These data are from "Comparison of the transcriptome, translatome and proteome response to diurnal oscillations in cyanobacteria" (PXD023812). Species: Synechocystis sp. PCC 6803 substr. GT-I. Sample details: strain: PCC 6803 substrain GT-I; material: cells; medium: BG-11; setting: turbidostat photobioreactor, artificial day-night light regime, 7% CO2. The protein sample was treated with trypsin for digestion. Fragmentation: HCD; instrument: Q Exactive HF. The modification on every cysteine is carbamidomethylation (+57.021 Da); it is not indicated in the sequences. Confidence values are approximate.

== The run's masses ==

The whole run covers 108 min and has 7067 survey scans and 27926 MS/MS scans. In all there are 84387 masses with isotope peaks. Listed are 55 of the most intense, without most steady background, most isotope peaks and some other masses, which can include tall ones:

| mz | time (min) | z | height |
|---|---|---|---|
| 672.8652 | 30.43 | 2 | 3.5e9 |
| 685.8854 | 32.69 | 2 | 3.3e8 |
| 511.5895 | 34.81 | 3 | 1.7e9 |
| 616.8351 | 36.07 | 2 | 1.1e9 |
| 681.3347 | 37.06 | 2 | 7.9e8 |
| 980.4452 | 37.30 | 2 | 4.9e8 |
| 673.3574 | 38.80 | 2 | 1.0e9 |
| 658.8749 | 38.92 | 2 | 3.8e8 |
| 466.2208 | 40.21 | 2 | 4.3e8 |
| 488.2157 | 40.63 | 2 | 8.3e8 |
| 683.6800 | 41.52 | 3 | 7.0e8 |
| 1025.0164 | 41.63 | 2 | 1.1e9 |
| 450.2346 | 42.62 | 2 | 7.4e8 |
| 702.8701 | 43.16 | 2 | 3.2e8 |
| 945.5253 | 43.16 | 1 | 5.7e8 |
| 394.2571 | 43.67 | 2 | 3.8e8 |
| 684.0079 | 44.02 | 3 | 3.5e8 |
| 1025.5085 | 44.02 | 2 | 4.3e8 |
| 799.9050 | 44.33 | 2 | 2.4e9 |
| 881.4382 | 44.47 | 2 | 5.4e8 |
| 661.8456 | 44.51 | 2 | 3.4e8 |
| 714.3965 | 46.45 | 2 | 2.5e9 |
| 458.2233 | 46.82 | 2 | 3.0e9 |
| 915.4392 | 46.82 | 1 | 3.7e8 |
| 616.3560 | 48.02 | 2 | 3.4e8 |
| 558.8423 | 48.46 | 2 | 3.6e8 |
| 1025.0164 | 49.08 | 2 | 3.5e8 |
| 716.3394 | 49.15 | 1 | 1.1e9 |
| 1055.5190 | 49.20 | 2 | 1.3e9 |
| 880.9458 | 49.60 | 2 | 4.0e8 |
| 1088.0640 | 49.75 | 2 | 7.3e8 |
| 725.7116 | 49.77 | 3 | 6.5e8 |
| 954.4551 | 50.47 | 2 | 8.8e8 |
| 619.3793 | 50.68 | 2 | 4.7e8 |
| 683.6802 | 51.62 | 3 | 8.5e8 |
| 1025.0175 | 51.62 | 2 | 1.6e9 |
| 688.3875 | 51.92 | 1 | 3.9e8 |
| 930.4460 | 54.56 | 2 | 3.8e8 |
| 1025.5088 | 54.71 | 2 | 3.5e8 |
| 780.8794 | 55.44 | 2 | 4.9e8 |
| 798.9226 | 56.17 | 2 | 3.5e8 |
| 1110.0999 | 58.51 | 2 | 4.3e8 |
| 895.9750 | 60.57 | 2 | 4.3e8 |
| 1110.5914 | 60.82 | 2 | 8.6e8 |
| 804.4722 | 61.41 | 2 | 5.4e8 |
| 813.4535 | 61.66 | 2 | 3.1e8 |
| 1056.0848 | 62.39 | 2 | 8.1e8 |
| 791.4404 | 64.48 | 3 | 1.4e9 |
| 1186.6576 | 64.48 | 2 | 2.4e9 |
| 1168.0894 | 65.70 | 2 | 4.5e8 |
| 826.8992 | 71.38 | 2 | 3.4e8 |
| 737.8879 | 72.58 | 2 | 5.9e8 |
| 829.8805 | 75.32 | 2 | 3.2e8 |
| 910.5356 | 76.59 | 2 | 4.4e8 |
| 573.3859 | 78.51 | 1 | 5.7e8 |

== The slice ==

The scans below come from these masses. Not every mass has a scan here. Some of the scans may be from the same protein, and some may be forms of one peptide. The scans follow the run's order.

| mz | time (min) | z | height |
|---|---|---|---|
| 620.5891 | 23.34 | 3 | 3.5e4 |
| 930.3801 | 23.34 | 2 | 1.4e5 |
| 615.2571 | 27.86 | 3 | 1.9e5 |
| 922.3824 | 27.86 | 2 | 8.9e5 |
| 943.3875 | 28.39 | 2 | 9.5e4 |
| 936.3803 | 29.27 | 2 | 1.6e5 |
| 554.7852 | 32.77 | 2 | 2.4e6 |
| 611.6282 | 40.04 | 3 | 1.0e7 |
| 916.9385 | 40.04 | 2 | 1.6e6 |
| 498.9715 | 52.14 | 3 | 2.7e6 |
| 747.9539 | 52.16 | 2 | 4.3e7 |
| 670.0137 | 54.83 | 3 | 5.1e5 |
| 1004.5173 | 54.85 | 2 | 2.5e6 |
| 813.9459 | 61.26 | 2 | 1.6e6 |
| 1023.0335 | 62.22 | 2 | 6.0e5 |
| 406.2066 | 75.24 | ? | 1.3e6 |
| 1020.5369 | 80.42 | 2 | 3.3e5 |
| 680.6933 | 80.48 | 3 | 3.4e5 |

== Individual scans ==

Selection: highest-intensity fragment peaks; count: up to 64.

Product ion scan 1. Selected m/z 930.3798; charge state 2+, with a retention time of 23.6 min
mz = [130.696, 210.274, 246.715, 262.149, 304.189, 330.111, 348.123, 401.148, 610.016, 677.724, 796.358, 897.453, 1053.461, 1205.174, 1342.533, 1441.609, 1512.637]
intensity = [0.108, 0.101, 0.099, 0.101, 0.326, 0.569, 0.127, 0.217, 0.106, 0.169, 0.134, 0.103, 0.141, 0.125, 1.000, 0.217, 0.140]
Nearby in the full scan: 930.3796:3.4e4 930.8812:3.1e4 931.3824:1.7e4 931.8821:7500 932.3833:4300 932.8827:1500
Peptide call: EAM[Oxidation]AVCEQEQDYQSR
Confidence in the match: 90%
Source protein: Bacterial ferritin (bfrA, P24602)
Ions assigned:
y2: 262.149
b3-H2O: 330.111
b3: 348.123
b4-H2O: 401.148
y6: 796.358
y8: 1053.461
y10: 1342.533
y11: 1441.609
y12: 1512.637

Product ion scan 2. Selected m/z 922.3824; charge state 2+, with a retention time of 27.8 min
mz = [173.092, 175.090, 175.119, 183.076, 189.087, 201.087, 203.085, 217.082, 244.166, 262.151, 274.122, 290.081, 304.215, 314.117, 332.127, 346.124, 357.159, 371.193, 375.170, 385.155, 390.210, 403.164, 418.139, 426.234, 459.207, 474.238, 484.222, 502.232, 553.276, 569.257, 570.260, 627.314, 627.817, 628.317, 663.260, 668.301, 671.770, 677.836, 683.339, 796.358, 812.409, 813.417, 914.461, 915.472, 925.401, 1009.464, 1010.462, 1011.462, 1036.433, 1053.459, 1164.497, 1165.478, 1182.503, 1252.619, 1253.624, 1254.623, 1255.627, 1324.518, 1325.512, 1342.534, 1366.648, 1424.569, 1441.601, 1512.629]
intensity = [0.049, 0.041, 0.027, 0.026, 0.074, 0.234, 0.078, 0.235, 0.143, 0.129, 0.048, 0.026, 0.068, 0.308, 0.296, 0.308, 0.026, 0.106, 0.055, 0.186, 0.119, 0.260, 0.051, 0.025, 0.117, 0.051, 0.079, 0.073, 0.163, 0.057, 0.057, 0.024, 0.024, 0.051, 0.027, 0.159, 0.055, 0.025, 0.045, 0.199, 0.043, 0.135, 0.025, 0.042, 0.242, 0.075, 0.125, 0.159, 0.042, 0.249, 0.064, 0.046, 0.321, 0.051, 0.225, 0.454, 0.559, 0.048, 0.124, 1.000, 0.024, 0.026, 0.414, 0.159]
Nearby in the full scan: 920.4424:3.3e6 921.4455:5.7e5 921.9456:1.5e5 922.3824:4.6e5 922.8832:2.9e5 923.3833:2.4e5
Relative to scan 1, the neutral mass is about 15.99 Da lighter. Recurring here: that scan's y2, y6, y8, y10, y11 and y12. Shifted by that mass: that scan's b3 to 332.127.
Peptide call: EAMAVCEQEQDYQSR
Confidence in the match: 99%
Source protein: Bacterial ferritin (bfrA, P24602)
Ions assigned:
a2: 173.092
internal-AM-CO: 175.090
y1: 175.119
b2-H2O: 183.076
b2: 201.087
internal-AM: 203.085
y2: 262.151
internal-AMA: 274.122
internal-CE: 290.081
b3-H2O: 314.117
b3: 332.127
a4: 375.170
b4-H2O: 385.155
y3: 390.210
b4: 403.164
internal-CEQ: 418.139
a5: 474.238
b5-H2O: 484.222
b5: 502.232
y4: 553.276
y10-NH3++: 663.260
y5: 668.301
y10++: 671.770
y6: 796.358
y7: 925.401
y8-NH3: 1036.433
y8: 1053.459
y9-H2O: 1164.497
y9-NH3: 1165.478
y9: 1182.503
y10-H2O: 1324.518
y10-NH3: 1325.512
y10: 1342.534
y11-NH3: 1424.569
y11: 1441.601
y12: 1512.629

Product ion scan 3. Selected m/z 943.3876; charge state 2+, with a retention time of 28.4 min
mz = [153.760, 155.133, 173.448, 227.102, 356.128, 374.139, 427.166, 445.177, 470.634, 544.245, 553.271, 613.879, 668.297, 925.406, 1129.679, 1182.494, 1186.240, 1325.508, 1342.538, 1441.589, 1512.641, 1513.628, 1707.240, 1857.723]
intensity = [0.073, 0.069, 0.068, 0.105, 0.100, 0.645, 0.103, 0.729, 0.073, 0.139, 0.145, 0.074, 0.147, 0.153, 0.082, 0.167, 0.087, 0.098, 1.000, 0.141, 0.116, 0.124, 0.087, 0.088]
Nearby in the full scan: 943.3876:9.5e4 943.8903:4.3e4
Compared with scan 1, the neutral mass is about 26.02 Da heavier. Recurring here: scan 1's y10, y11 and y12. Shifted by that mass: that scan's b3 to 374.139.
Peptide call: [Delta:H(2)C(2)]-EAM[Oxidation]AVCEQEQDYQSR
Confidence in the match: 90%
Source protein: Bacterial ferritin (bfrA, P24602)
Ions assigned:
b2: 227.102
b3-H2O: 356.128
b3: 374.139
b4-H2O: 427.166
b4: 445.177
b5: 544.245
y4: 553.271
y5: 668.297
y7: 925.406
y9: 1182.494
y10-NH3: 1325.508
y10: 1342.538
y11: 1441.589
y12: 1512.641

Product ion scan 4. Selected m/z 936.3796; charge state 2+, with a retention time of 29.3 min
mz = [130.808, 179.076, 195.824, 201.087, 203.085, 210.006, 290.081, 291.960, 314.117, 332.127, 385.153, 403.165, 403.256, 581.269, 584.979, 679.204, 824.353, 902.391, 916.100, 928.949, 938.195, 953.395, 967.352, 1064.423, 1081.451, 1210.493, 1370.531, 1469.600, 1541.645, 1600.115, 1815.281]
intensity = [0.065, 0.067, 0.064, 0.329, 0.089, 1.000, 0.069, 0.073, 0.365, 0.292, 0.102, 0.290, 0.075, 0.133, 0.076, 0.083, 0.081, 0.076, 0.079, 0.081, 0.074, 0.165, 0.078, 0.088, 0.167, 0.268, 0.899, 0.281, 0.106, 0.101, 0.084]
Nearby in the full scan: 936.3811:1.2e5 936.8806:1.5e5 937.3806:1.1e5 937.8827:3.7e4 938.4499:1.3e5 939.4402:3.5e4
Against scan 2, the neutral mass is about 27.99 Da heavier. The peaks in common include that scan's b2, b3 and b4. Shifted by that mass: that scan's y4 to 581.269, y6 to 824.353, y7 to 953.395, y8 to 1081.451, y9 to 1210.493.
Peptide call: EAMAVCEQEQDYQS[Formyl]R
Confidence in the match: 85%
Source protein: Bacterial ferritin (bfrA, P24602)
Ions assigned:
b2: 201.087
internal-AM: 203.085
internal-CE: 290.081
b3-H2O: 314.117
b3: 332.127
b4-H2O: 385.153
b4: 403.165
y4: 581.269
y6: 824.353
y7: 953.395
y8-NH3: 1064.423
y8: 1081.451
y9: 1210.493
y10: 1370.531
y11: 1469.600

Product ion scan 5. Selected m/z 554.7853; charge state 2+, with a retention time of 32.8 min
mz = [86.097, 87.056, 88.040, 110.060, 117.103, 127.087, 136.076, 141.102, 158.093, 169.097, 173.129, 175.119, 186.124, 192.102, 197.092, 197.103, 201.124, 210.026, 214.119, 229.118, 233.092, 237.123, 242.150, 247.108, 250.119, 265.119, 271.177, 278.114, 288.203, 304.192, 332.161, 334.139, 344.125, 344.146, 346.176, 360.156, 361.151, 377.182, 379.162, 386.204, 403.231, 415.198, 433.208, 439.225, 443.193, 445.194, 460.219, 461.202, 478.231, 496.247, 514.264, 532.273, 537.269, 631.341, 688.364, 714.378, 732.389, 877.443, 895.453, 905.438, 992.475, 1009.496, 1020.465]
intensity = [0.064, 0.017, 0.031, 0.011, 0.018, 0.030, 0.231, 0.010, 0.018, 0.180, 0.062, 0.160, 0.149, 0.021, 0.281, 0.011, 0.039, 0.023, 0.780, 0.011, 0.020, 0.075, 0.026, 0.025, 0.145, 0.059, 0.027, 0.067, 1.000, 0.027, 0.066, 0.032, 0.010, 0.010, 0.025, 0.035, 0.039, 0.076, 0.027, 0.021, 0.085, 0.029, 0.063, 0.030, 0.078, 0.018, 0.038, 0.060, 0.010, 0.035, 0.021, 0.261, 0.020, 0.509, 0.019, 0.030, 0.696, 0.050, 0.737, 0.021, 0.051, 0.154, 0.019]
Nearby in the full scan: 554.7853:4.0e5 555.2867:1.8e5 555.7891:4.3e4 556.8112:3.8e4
Peptide call: VNYTVEDIR
Confidence in the match: 99%
Source protein: DNA-directed RNA polymerase subunit alpha (rpoA, P73297)
Ions assigned:
imm L/I: 86.097
imm N: 87.056
imm D: 88.040
imm Y: 136.076
y1-NH3: 158.093
internal-TV-CO: 173.129
y1: 175.119
a2: 186.124
b2-NH3: 197.092
internal-TV: 201.124
b2: 214.119
internal-VE: 229.118
internal-YT-CO: 237.123
internal-YT-H2O: 247.108
internal-NY-CO: 250.119
internal-YT: 265.119
y2-NH3: 271.177
internal-NY: 278.114
y2: 288.203
internal-VED: 344.146
b3-NH3: 360.156
internal-NYT-H2O: 361.151
b3: 377.182
internal-NYT: 379.162
y3-NH3: 386.204
y3: 403.231
y7-H2O++: 439.225
internal-TVED: 445.194
b4-H2O: 460.219
b4-NH3: 461.202
b4: 478.231
y8-H2O++: 496.247
y4-H2O: 514.264
y4: 532.273
y5: 631.341
y6-H2O: 714.378
y6: 732.389
y7-H2O: 877.443
y7: 895.453
y8-NH3: 992.475
y8: 1009.496

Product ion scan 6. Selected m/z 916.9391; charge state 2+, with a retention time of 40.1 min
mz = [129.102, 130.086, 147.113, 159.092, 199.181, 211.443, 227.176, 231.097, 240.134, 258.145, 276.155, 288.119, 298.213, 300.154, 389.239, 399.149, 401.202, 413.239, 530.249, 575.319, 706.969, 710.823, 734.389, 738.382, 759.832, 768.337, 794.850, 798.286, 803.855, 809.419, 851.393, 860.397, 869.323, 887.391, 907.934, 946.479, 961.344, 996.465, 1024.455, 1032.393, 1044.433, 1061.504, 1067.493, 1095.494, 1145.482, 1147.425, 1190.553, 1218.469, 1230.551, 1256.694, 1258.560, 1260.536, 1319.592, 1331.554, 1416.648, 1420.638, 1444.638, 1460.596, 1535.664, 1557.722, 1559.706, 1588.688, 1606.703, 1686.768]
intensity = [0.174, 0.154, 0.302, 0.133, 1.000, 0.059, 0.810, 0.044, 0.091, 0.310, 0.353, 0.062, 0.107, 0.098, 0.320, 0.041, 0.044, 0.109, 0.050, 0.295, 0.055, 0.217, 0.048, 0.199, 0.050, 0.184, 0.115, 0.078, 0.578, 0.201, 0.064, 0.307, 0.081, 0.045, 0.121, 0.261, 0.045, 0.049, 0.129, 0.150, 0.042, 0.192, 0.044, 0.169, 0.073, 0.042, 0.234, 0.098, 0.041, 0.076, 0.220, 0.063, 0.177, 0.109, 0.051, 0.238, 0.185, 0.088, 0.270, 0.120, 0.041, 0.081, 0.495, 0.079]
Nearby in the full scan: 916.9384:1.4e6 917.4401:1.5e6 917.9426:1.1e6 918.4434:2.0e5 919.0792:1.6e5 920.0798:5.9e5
Peptide call: ILADTEEDHAYWLEK
Confidence in the match: 99%
Source protein: Bacterial ferritin (bfrA, P24602)
Ions assigned:
y1-H2O: 129.102
y1-NH3: 130.086
y1: 147.113
imm W: 159.092
a2: 199.181
b2: 227.176
internal-TE: 231.097
y2-H2O: 258.145
y2: 276.155
internal-ADT: 288.119
b3: 298.213
internal-LAD: 300.154
y3: 389.239
internal-LADT: 401.202
b4: 413.239
y4: 575.319
y11++: 710.823
y5: 738.382
y12++: 768.337
y13-H2O++: 794.850
y13++: 803.855
y6: 809.419
y14-H2O++: 851.393
y14++: 860.397
p-H2O++: 907.934
y7: 946.479
a9: 996.465
b9: 1024.455
y8: 1061.504
b10: 1095.494
y9: 1190.553
b11: 1258.560
y10: 1319.592
a12: 1416.648
y11: 1420.638
b12: 1444.638
y12: 1535.664
b13: 1557.722
y13-H2O: 1588.688
y13: 1606.703
b14: 1686.768

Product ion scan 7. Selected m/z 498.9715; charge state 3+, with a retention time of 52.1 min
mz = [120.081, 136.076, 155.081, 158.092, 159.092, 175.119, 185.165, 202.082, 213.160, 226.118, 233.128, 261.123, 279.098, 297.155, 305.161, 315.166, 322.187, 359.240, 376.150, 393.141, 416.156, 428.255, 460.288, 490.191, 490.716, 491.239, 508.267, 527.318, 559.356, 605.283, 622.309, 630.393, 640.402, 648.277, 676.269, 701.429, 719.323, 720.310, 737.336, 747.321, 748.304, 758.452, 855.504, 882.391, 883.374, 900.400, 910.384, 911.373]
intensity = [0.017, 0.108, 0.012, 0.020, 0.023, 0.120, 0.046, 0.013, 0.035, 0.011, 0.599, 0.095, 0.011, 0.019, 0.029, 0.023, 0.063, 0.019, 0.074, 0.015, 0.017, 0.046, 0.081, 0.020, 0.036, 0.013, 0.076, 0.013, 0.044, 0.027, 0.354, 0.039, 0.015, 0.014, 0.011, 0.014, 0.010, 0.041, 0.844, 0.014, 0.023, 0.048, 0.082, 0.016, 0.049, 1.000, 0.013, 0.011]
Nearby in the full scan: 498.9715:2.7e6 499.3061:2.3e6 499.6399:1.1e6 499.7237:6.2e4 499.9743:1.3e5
Peptide call: VLLSNLPGAAVTAIR
Confidence in the match: 90%
Source protein: DNA-directed RNA polymerase subunit alpha (rpoA, P73297)
Ions assigned:
y1-NH3: 158.092
y1: 175.119
a2: 185.165
b2: 213.160
y3: 359.240
y9++: 428.255
y4: 460.288
b5: 527.318
y5: 559.356
y6: 630.393
b6: 640.402
y7: 701.429
y8: 758.452
y9: 855.504

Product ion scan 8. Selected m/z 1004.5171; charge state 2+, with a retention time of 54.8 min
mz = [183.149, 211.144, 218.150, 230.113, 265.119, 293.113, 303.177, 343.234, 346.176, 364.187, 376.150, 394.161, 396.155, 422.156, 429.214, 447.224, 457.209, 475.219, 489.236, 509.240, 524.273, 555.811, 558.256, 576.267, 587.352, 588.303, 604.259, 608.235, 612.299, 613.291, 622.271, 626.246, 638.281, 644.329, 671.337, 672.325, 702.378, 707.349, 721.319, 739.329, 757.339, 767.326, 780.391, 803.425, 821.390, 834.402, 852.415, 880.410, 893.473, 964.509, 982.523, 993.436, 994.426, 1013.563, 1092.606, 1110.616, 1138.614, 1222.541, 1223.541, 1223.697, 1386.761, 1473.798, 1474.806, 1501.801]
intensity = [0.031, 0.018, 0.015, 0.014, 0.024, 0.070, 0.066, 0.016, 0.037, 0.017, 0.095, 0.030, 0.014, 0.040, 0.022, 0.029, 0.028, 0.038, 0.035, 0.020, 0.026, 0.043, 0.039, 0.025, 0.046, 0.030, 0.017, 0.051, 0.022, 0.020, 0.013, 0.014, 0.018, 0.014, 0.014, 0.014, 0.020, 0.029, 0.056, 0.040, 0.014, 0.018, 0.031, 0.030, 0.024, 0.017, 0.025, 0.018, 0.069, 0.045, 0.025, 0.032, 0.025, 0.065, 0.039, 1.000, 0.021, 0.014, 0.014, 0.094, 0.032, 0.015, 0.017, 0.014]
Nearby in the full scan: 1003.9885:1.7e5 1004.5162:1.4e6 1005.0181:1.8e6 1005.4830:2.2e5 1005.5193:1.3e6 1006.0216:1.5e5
Peptide call: YETLS[Formyl]YLPPLTDQQIAK
Confidence in the match: 90%
Source protein: Ribulose bisphosphate carboxylase small subunit (cbbS, P54206)
Ions assigned:
internal-LP-CO: 183.149
internal-LP: 211.144
y2: 218.150
a2: 265.119
b2: 293.113
b3-H2O: 376.150
b3: 394.161
b4-H2O: 489.236
internal-PPLTD: 524.273
y10++: 555.811
y5: 587.352
b5-H2O: 604.259
b5: 622.271
y6: 702.378
b6-H2O: 767.326
y7: 803.425
b7-H2O: 880.410
y9: 1013.563
y10-H2O: 1092.606
y10: 1110.616
y11: 1223.697
y12: 1386.761
y13: 1501.801

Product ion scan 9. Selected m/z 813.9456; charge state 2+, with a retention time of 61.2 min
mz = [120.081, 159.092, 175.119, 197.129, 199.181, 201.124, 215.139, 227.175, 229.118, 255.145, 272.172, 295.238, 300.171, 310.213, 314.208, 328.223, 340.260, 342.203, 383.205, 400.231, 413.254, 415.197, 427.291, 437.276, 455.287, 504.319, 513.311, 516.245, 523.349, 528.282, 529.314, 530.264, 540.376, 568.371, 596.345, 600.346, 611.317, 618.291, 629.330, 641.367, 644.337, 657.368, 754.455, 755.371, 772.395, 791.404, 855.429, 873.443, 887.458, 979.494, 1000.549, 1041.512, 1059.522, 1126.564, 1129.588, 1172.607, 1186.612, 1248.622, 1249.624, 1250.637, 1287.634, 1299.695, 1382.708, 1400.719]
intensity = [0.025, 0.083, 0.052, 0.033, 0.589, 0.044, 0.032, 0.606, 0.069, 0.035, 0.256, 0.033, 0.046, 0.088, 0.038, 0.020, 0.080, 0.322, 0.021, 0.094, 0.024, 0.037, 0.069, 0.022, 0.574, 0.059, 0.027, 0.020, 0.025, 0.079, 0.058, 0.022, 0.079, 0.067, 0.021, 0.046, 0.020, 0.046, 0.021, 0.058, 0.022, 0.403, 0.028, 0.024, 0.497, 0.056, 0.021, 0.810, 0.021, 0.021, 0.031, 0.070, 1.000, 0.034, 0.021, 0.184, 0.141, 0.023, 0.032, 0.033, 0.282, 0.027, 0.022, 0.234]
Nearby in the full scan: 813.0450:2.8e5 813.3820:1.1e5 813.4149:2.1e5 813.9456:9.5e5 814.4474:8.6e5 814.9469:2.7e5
Peptide call: LILDIWTN[Deamidated]GSIQPR
Confidence in the match: 99%
Source protein: DNA-directed RNA polymerase subunit alpha (rpoA, P73297)
Ions assigned:
imm W: 159.092
y1: 175.119
a2: 199.181
internal-SI: 201.124
b2: 227.175
internal-LD: 229.118
y2-NH3: 255.145
y2: 272.172
internal-IW: 300.171
b3: 340.260
internal-ILD: 342.203
y3-NH3: 383.205
y3: 400.231
internal-DIW: 415.197
a4: 427.291
b4-H2O: 437.276
b4: 455.287
y4: 513.311
internal-DIWT: 516.245
internal-LDIW: 528.282
y9++: 530.264
a5: 540.376
b5: 568.371
y5: 600.346
y6: 657.368
b6: 754.455
y7-NH3: 755.371
y7: 772.395
y8-H2O: 855.429
y8: 873.443
y9-H2O: 1041.512
y9: 1059.522
y10: 1172.607
y11: 1287.634
y12-H2O: 1382.708
y12: 1400.719

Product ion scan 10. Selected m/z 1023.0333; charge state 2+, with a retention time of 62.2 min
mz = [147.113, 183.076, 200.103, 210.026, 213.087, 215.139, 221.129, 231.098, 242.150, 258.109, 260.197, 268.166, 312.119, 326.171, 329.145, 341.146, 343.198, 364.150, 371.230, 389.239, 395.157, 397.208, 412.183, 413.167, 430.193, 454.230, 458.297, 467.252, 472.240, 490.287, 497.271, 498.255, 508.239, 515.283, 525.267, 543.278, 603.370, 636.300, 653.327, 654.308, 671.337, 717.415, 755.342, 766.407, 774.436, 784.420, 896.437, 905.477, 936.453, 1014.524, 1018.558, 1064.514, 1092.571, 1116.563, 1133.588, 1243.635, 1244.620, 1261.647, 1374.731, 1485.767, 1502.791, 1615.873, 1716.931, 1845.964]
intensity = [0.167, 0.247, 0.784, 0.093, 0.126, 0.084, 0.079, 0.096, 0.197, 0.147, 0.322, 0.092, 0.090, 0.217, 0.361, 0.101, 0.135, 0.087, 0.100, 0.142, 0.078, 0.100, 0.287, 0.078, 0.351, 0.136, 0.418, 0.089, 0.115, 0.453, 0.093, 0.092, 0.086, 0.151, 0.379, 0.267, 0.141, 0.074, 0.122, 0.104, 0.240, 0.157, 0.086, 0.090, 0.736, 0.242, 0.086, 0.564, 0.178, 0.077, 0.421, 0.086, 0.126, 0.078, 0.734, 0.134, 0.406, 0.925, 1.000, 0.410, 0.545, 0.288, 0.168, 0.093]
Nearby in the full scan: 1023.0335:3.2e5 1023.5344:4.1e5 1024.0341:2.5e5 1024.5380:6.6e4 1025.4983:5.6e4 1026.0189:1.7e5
Peptide call: AQETLQLQDLMGNITELK
Confidence in the match: 99%
Source protein: Histidine--tRNA ligase (hisS, Q55653)
Ions assigned:
y1: 147.113
b2-NH3: 183.076
b2: 200.103
internal-ET-H2O: 213.087
internal-TL: 215.139
internal-ET: 231.098
internal-LQ: 242.150
internal-QE: 258.109
y2: 260.197
b3-NH3: 312.119
b3: 329.145
internal-TLQ: 343.198
y3-H2O: 371.230
y3: 389.239
b4-H2O: 412.183
b4-NH3: 413.167
b4: 430.193
internal-QETL: 472.240
y4: 490.287
a5: 515.283
b5-H2O: 525.267
b5: 543.278
y5: 603.370
b6-H2O: 653.327
b6-NH3: 654.308
b6: 671.337
y6: 717.415
b7-H2O: 766.407
y7: 774.436
b7: 784.420
y8: 905.477
p-NH3++: 1014.524
y9: 1018.558
y10-NH3: 1116.563
y10: 1133.588
y11-H2O: 1243.635
y11-NH3: 1244.620
y11: 1261.647
y12: 1374.731
y13-NH3: 1485.767
y13: 1502.791
y14: 1615.873
y15: 1716.931
y16: 1845.964

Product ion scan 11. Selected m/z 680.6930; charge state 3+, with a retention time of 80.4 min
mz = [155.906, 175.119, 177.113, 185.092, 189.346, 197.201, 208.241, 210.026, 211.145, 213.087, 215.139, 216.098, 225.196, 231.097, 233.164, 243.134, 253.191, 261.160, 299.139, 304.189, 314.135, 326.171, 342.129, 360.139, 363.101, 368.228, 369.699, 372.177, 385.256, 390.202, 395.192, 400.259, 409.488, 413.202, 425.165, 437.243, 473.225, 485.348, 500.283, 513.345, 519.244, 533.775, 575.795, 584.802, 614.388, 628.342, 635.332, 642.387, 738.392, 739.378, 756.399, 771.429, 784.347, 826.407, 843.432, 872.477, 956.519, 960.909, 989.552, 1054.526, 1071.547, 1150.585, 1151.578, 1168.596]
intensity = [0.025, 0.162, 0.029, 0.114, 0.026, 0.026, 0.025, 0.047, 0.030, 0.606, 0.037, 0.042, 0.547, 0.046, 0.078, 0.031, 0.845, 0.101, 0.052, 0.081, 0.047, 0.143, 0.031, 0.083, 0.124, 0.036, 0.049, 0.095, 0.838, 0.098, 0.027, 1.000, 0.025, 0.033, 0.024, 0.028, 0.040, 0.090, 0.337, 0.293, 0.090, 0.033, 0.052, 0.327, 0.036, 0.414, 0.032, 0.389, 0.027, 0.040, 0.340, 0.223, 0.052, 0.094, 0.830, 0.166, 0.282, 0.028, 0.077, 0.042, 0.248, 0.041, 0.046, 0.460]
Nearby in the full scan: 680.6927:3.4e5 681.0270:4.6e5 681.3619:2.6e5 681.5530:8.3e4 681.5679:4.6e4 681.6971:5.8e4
Peptide call: [Delta:H(2)C(2)]-ILFLEETPDLSQQDPIR
Confidence in the match: 90%
Source protein: Bacterial ferritin (bfrA, P24602)
Ions assigned:
y1: 175.119
internal-PD-CO: 185.092
internal-PI: 211.145
internal-PD: 213.087
internal-LE-CO: 215.139
internal-SQ: 216.098
a2: 225.196
internal-ET: 231.097
internal-LF-CO: 233.164
internal-LE: 243.134
b2: 253.191
internal-LF: 261.160
internal-TPD: 314.135
internal-PDL: 326.171
internal-EET-H2O: 342.129
internal-EET: 360.139
y3-NH3: 368.228
y6-H2O++: 369.699
internal-LEE: 372.177
y3: 385.256
internal-FLE: 390.202
b3: 400.259
internal-PDLS: 413.202
internal-LEET: 473.225
a4: 485.348
y4: 500.283
b4: 513.345
internal-FLEE: 519.244
y10-H2O++: 575.795
y10++: 584.802
a5: 614.388
y5: 628.342
y11++: 635.332
b5: 642.387
y6-H2O: 738.392
y6-NH3: 739.378
y6: 756.399
b6: 771.429
y7-NH3: 826.407
y7: 843.432
b7: 872.477
y8: 956.519
y9-NH3: 1054.526
y9: 1071.547
y10-H2O: 1150.585
y10-NH3: 1151.578
y10: 1168.596

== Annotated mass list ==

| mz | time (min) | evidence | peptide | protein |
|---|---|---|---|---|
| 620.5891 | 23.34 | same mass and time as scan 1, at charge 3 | EAM[Oxidation]AVCEQEQDYQSR | bfrA |
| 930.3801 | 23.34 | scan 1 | EAM[Oxidation]AVCEQEQDYQSR | bfrA |
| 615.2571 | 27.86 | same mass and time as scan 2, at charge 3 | EAMAVCEQEQDYQSR | bfrA |
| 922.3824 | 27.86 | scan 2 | EAMAVCEQEQDYQSR | bfrA |
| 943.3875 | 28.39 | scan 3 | [Delta:H(2)C(2)]-EAM[Oxidation]AVCEQEQDYQSR | bfrA |
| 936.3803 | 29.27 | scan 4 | EAMAVCEQEQDYQS[Formyl]R | bfrA |
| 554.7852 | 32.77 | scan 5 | VNYTVEDIR | rpoA |
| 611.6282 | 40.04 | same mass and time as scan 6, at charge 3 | ILADTEEDHAYWLEK | bfrA |
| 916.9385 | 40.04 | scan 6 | ILADTEEDHAYWLEK | bfrA |
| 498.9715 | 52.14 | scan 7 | VLLSNLPGAAVTAIR | rpoA |
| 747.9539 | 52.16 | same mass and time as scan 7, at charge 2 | VLLSNLPGAAVTAIR | rpoA |
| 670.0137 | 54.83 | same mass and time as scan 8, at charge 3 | YETLS[Formyl]YLPPLTDQQIAK | cbbS |
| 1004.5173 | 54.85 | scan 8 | YETLS[Formyl]YLPPLTDQQIAK | cbbS |
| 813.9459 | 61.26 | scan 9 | LILDIWTN[Deamidated]GSIQPR | rpoA |
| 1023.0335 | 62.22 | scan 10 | AQETLQLQDLMGNITELK | hisS |
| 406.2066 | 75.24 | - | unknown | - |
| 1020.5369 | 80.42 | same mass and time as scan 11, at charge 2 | [Delta:H(2)C(2)]-ILFLEETPDLSQQDPIR | bfrA |
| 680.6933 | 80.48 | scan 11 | [Delta:H(2)C(2)]-ILFLEETPDLSQQDPIR | bfrA |

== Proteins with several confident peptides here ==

- Scans 1, 2, 3, 4, 6 and 11: 3 peptides of Bacterial ferritin (bfrA, P24602). These scans cover residues 62-78, 103-117 and 123-137 of its 156 residues.
- Scans 5, 7 and 9: 3 peptides of DNA-directed RNA polymerase subunit alpha (rpoA, P73297). These scans cover residues 43-57, 176-184 and 194-207 of its 314 residues.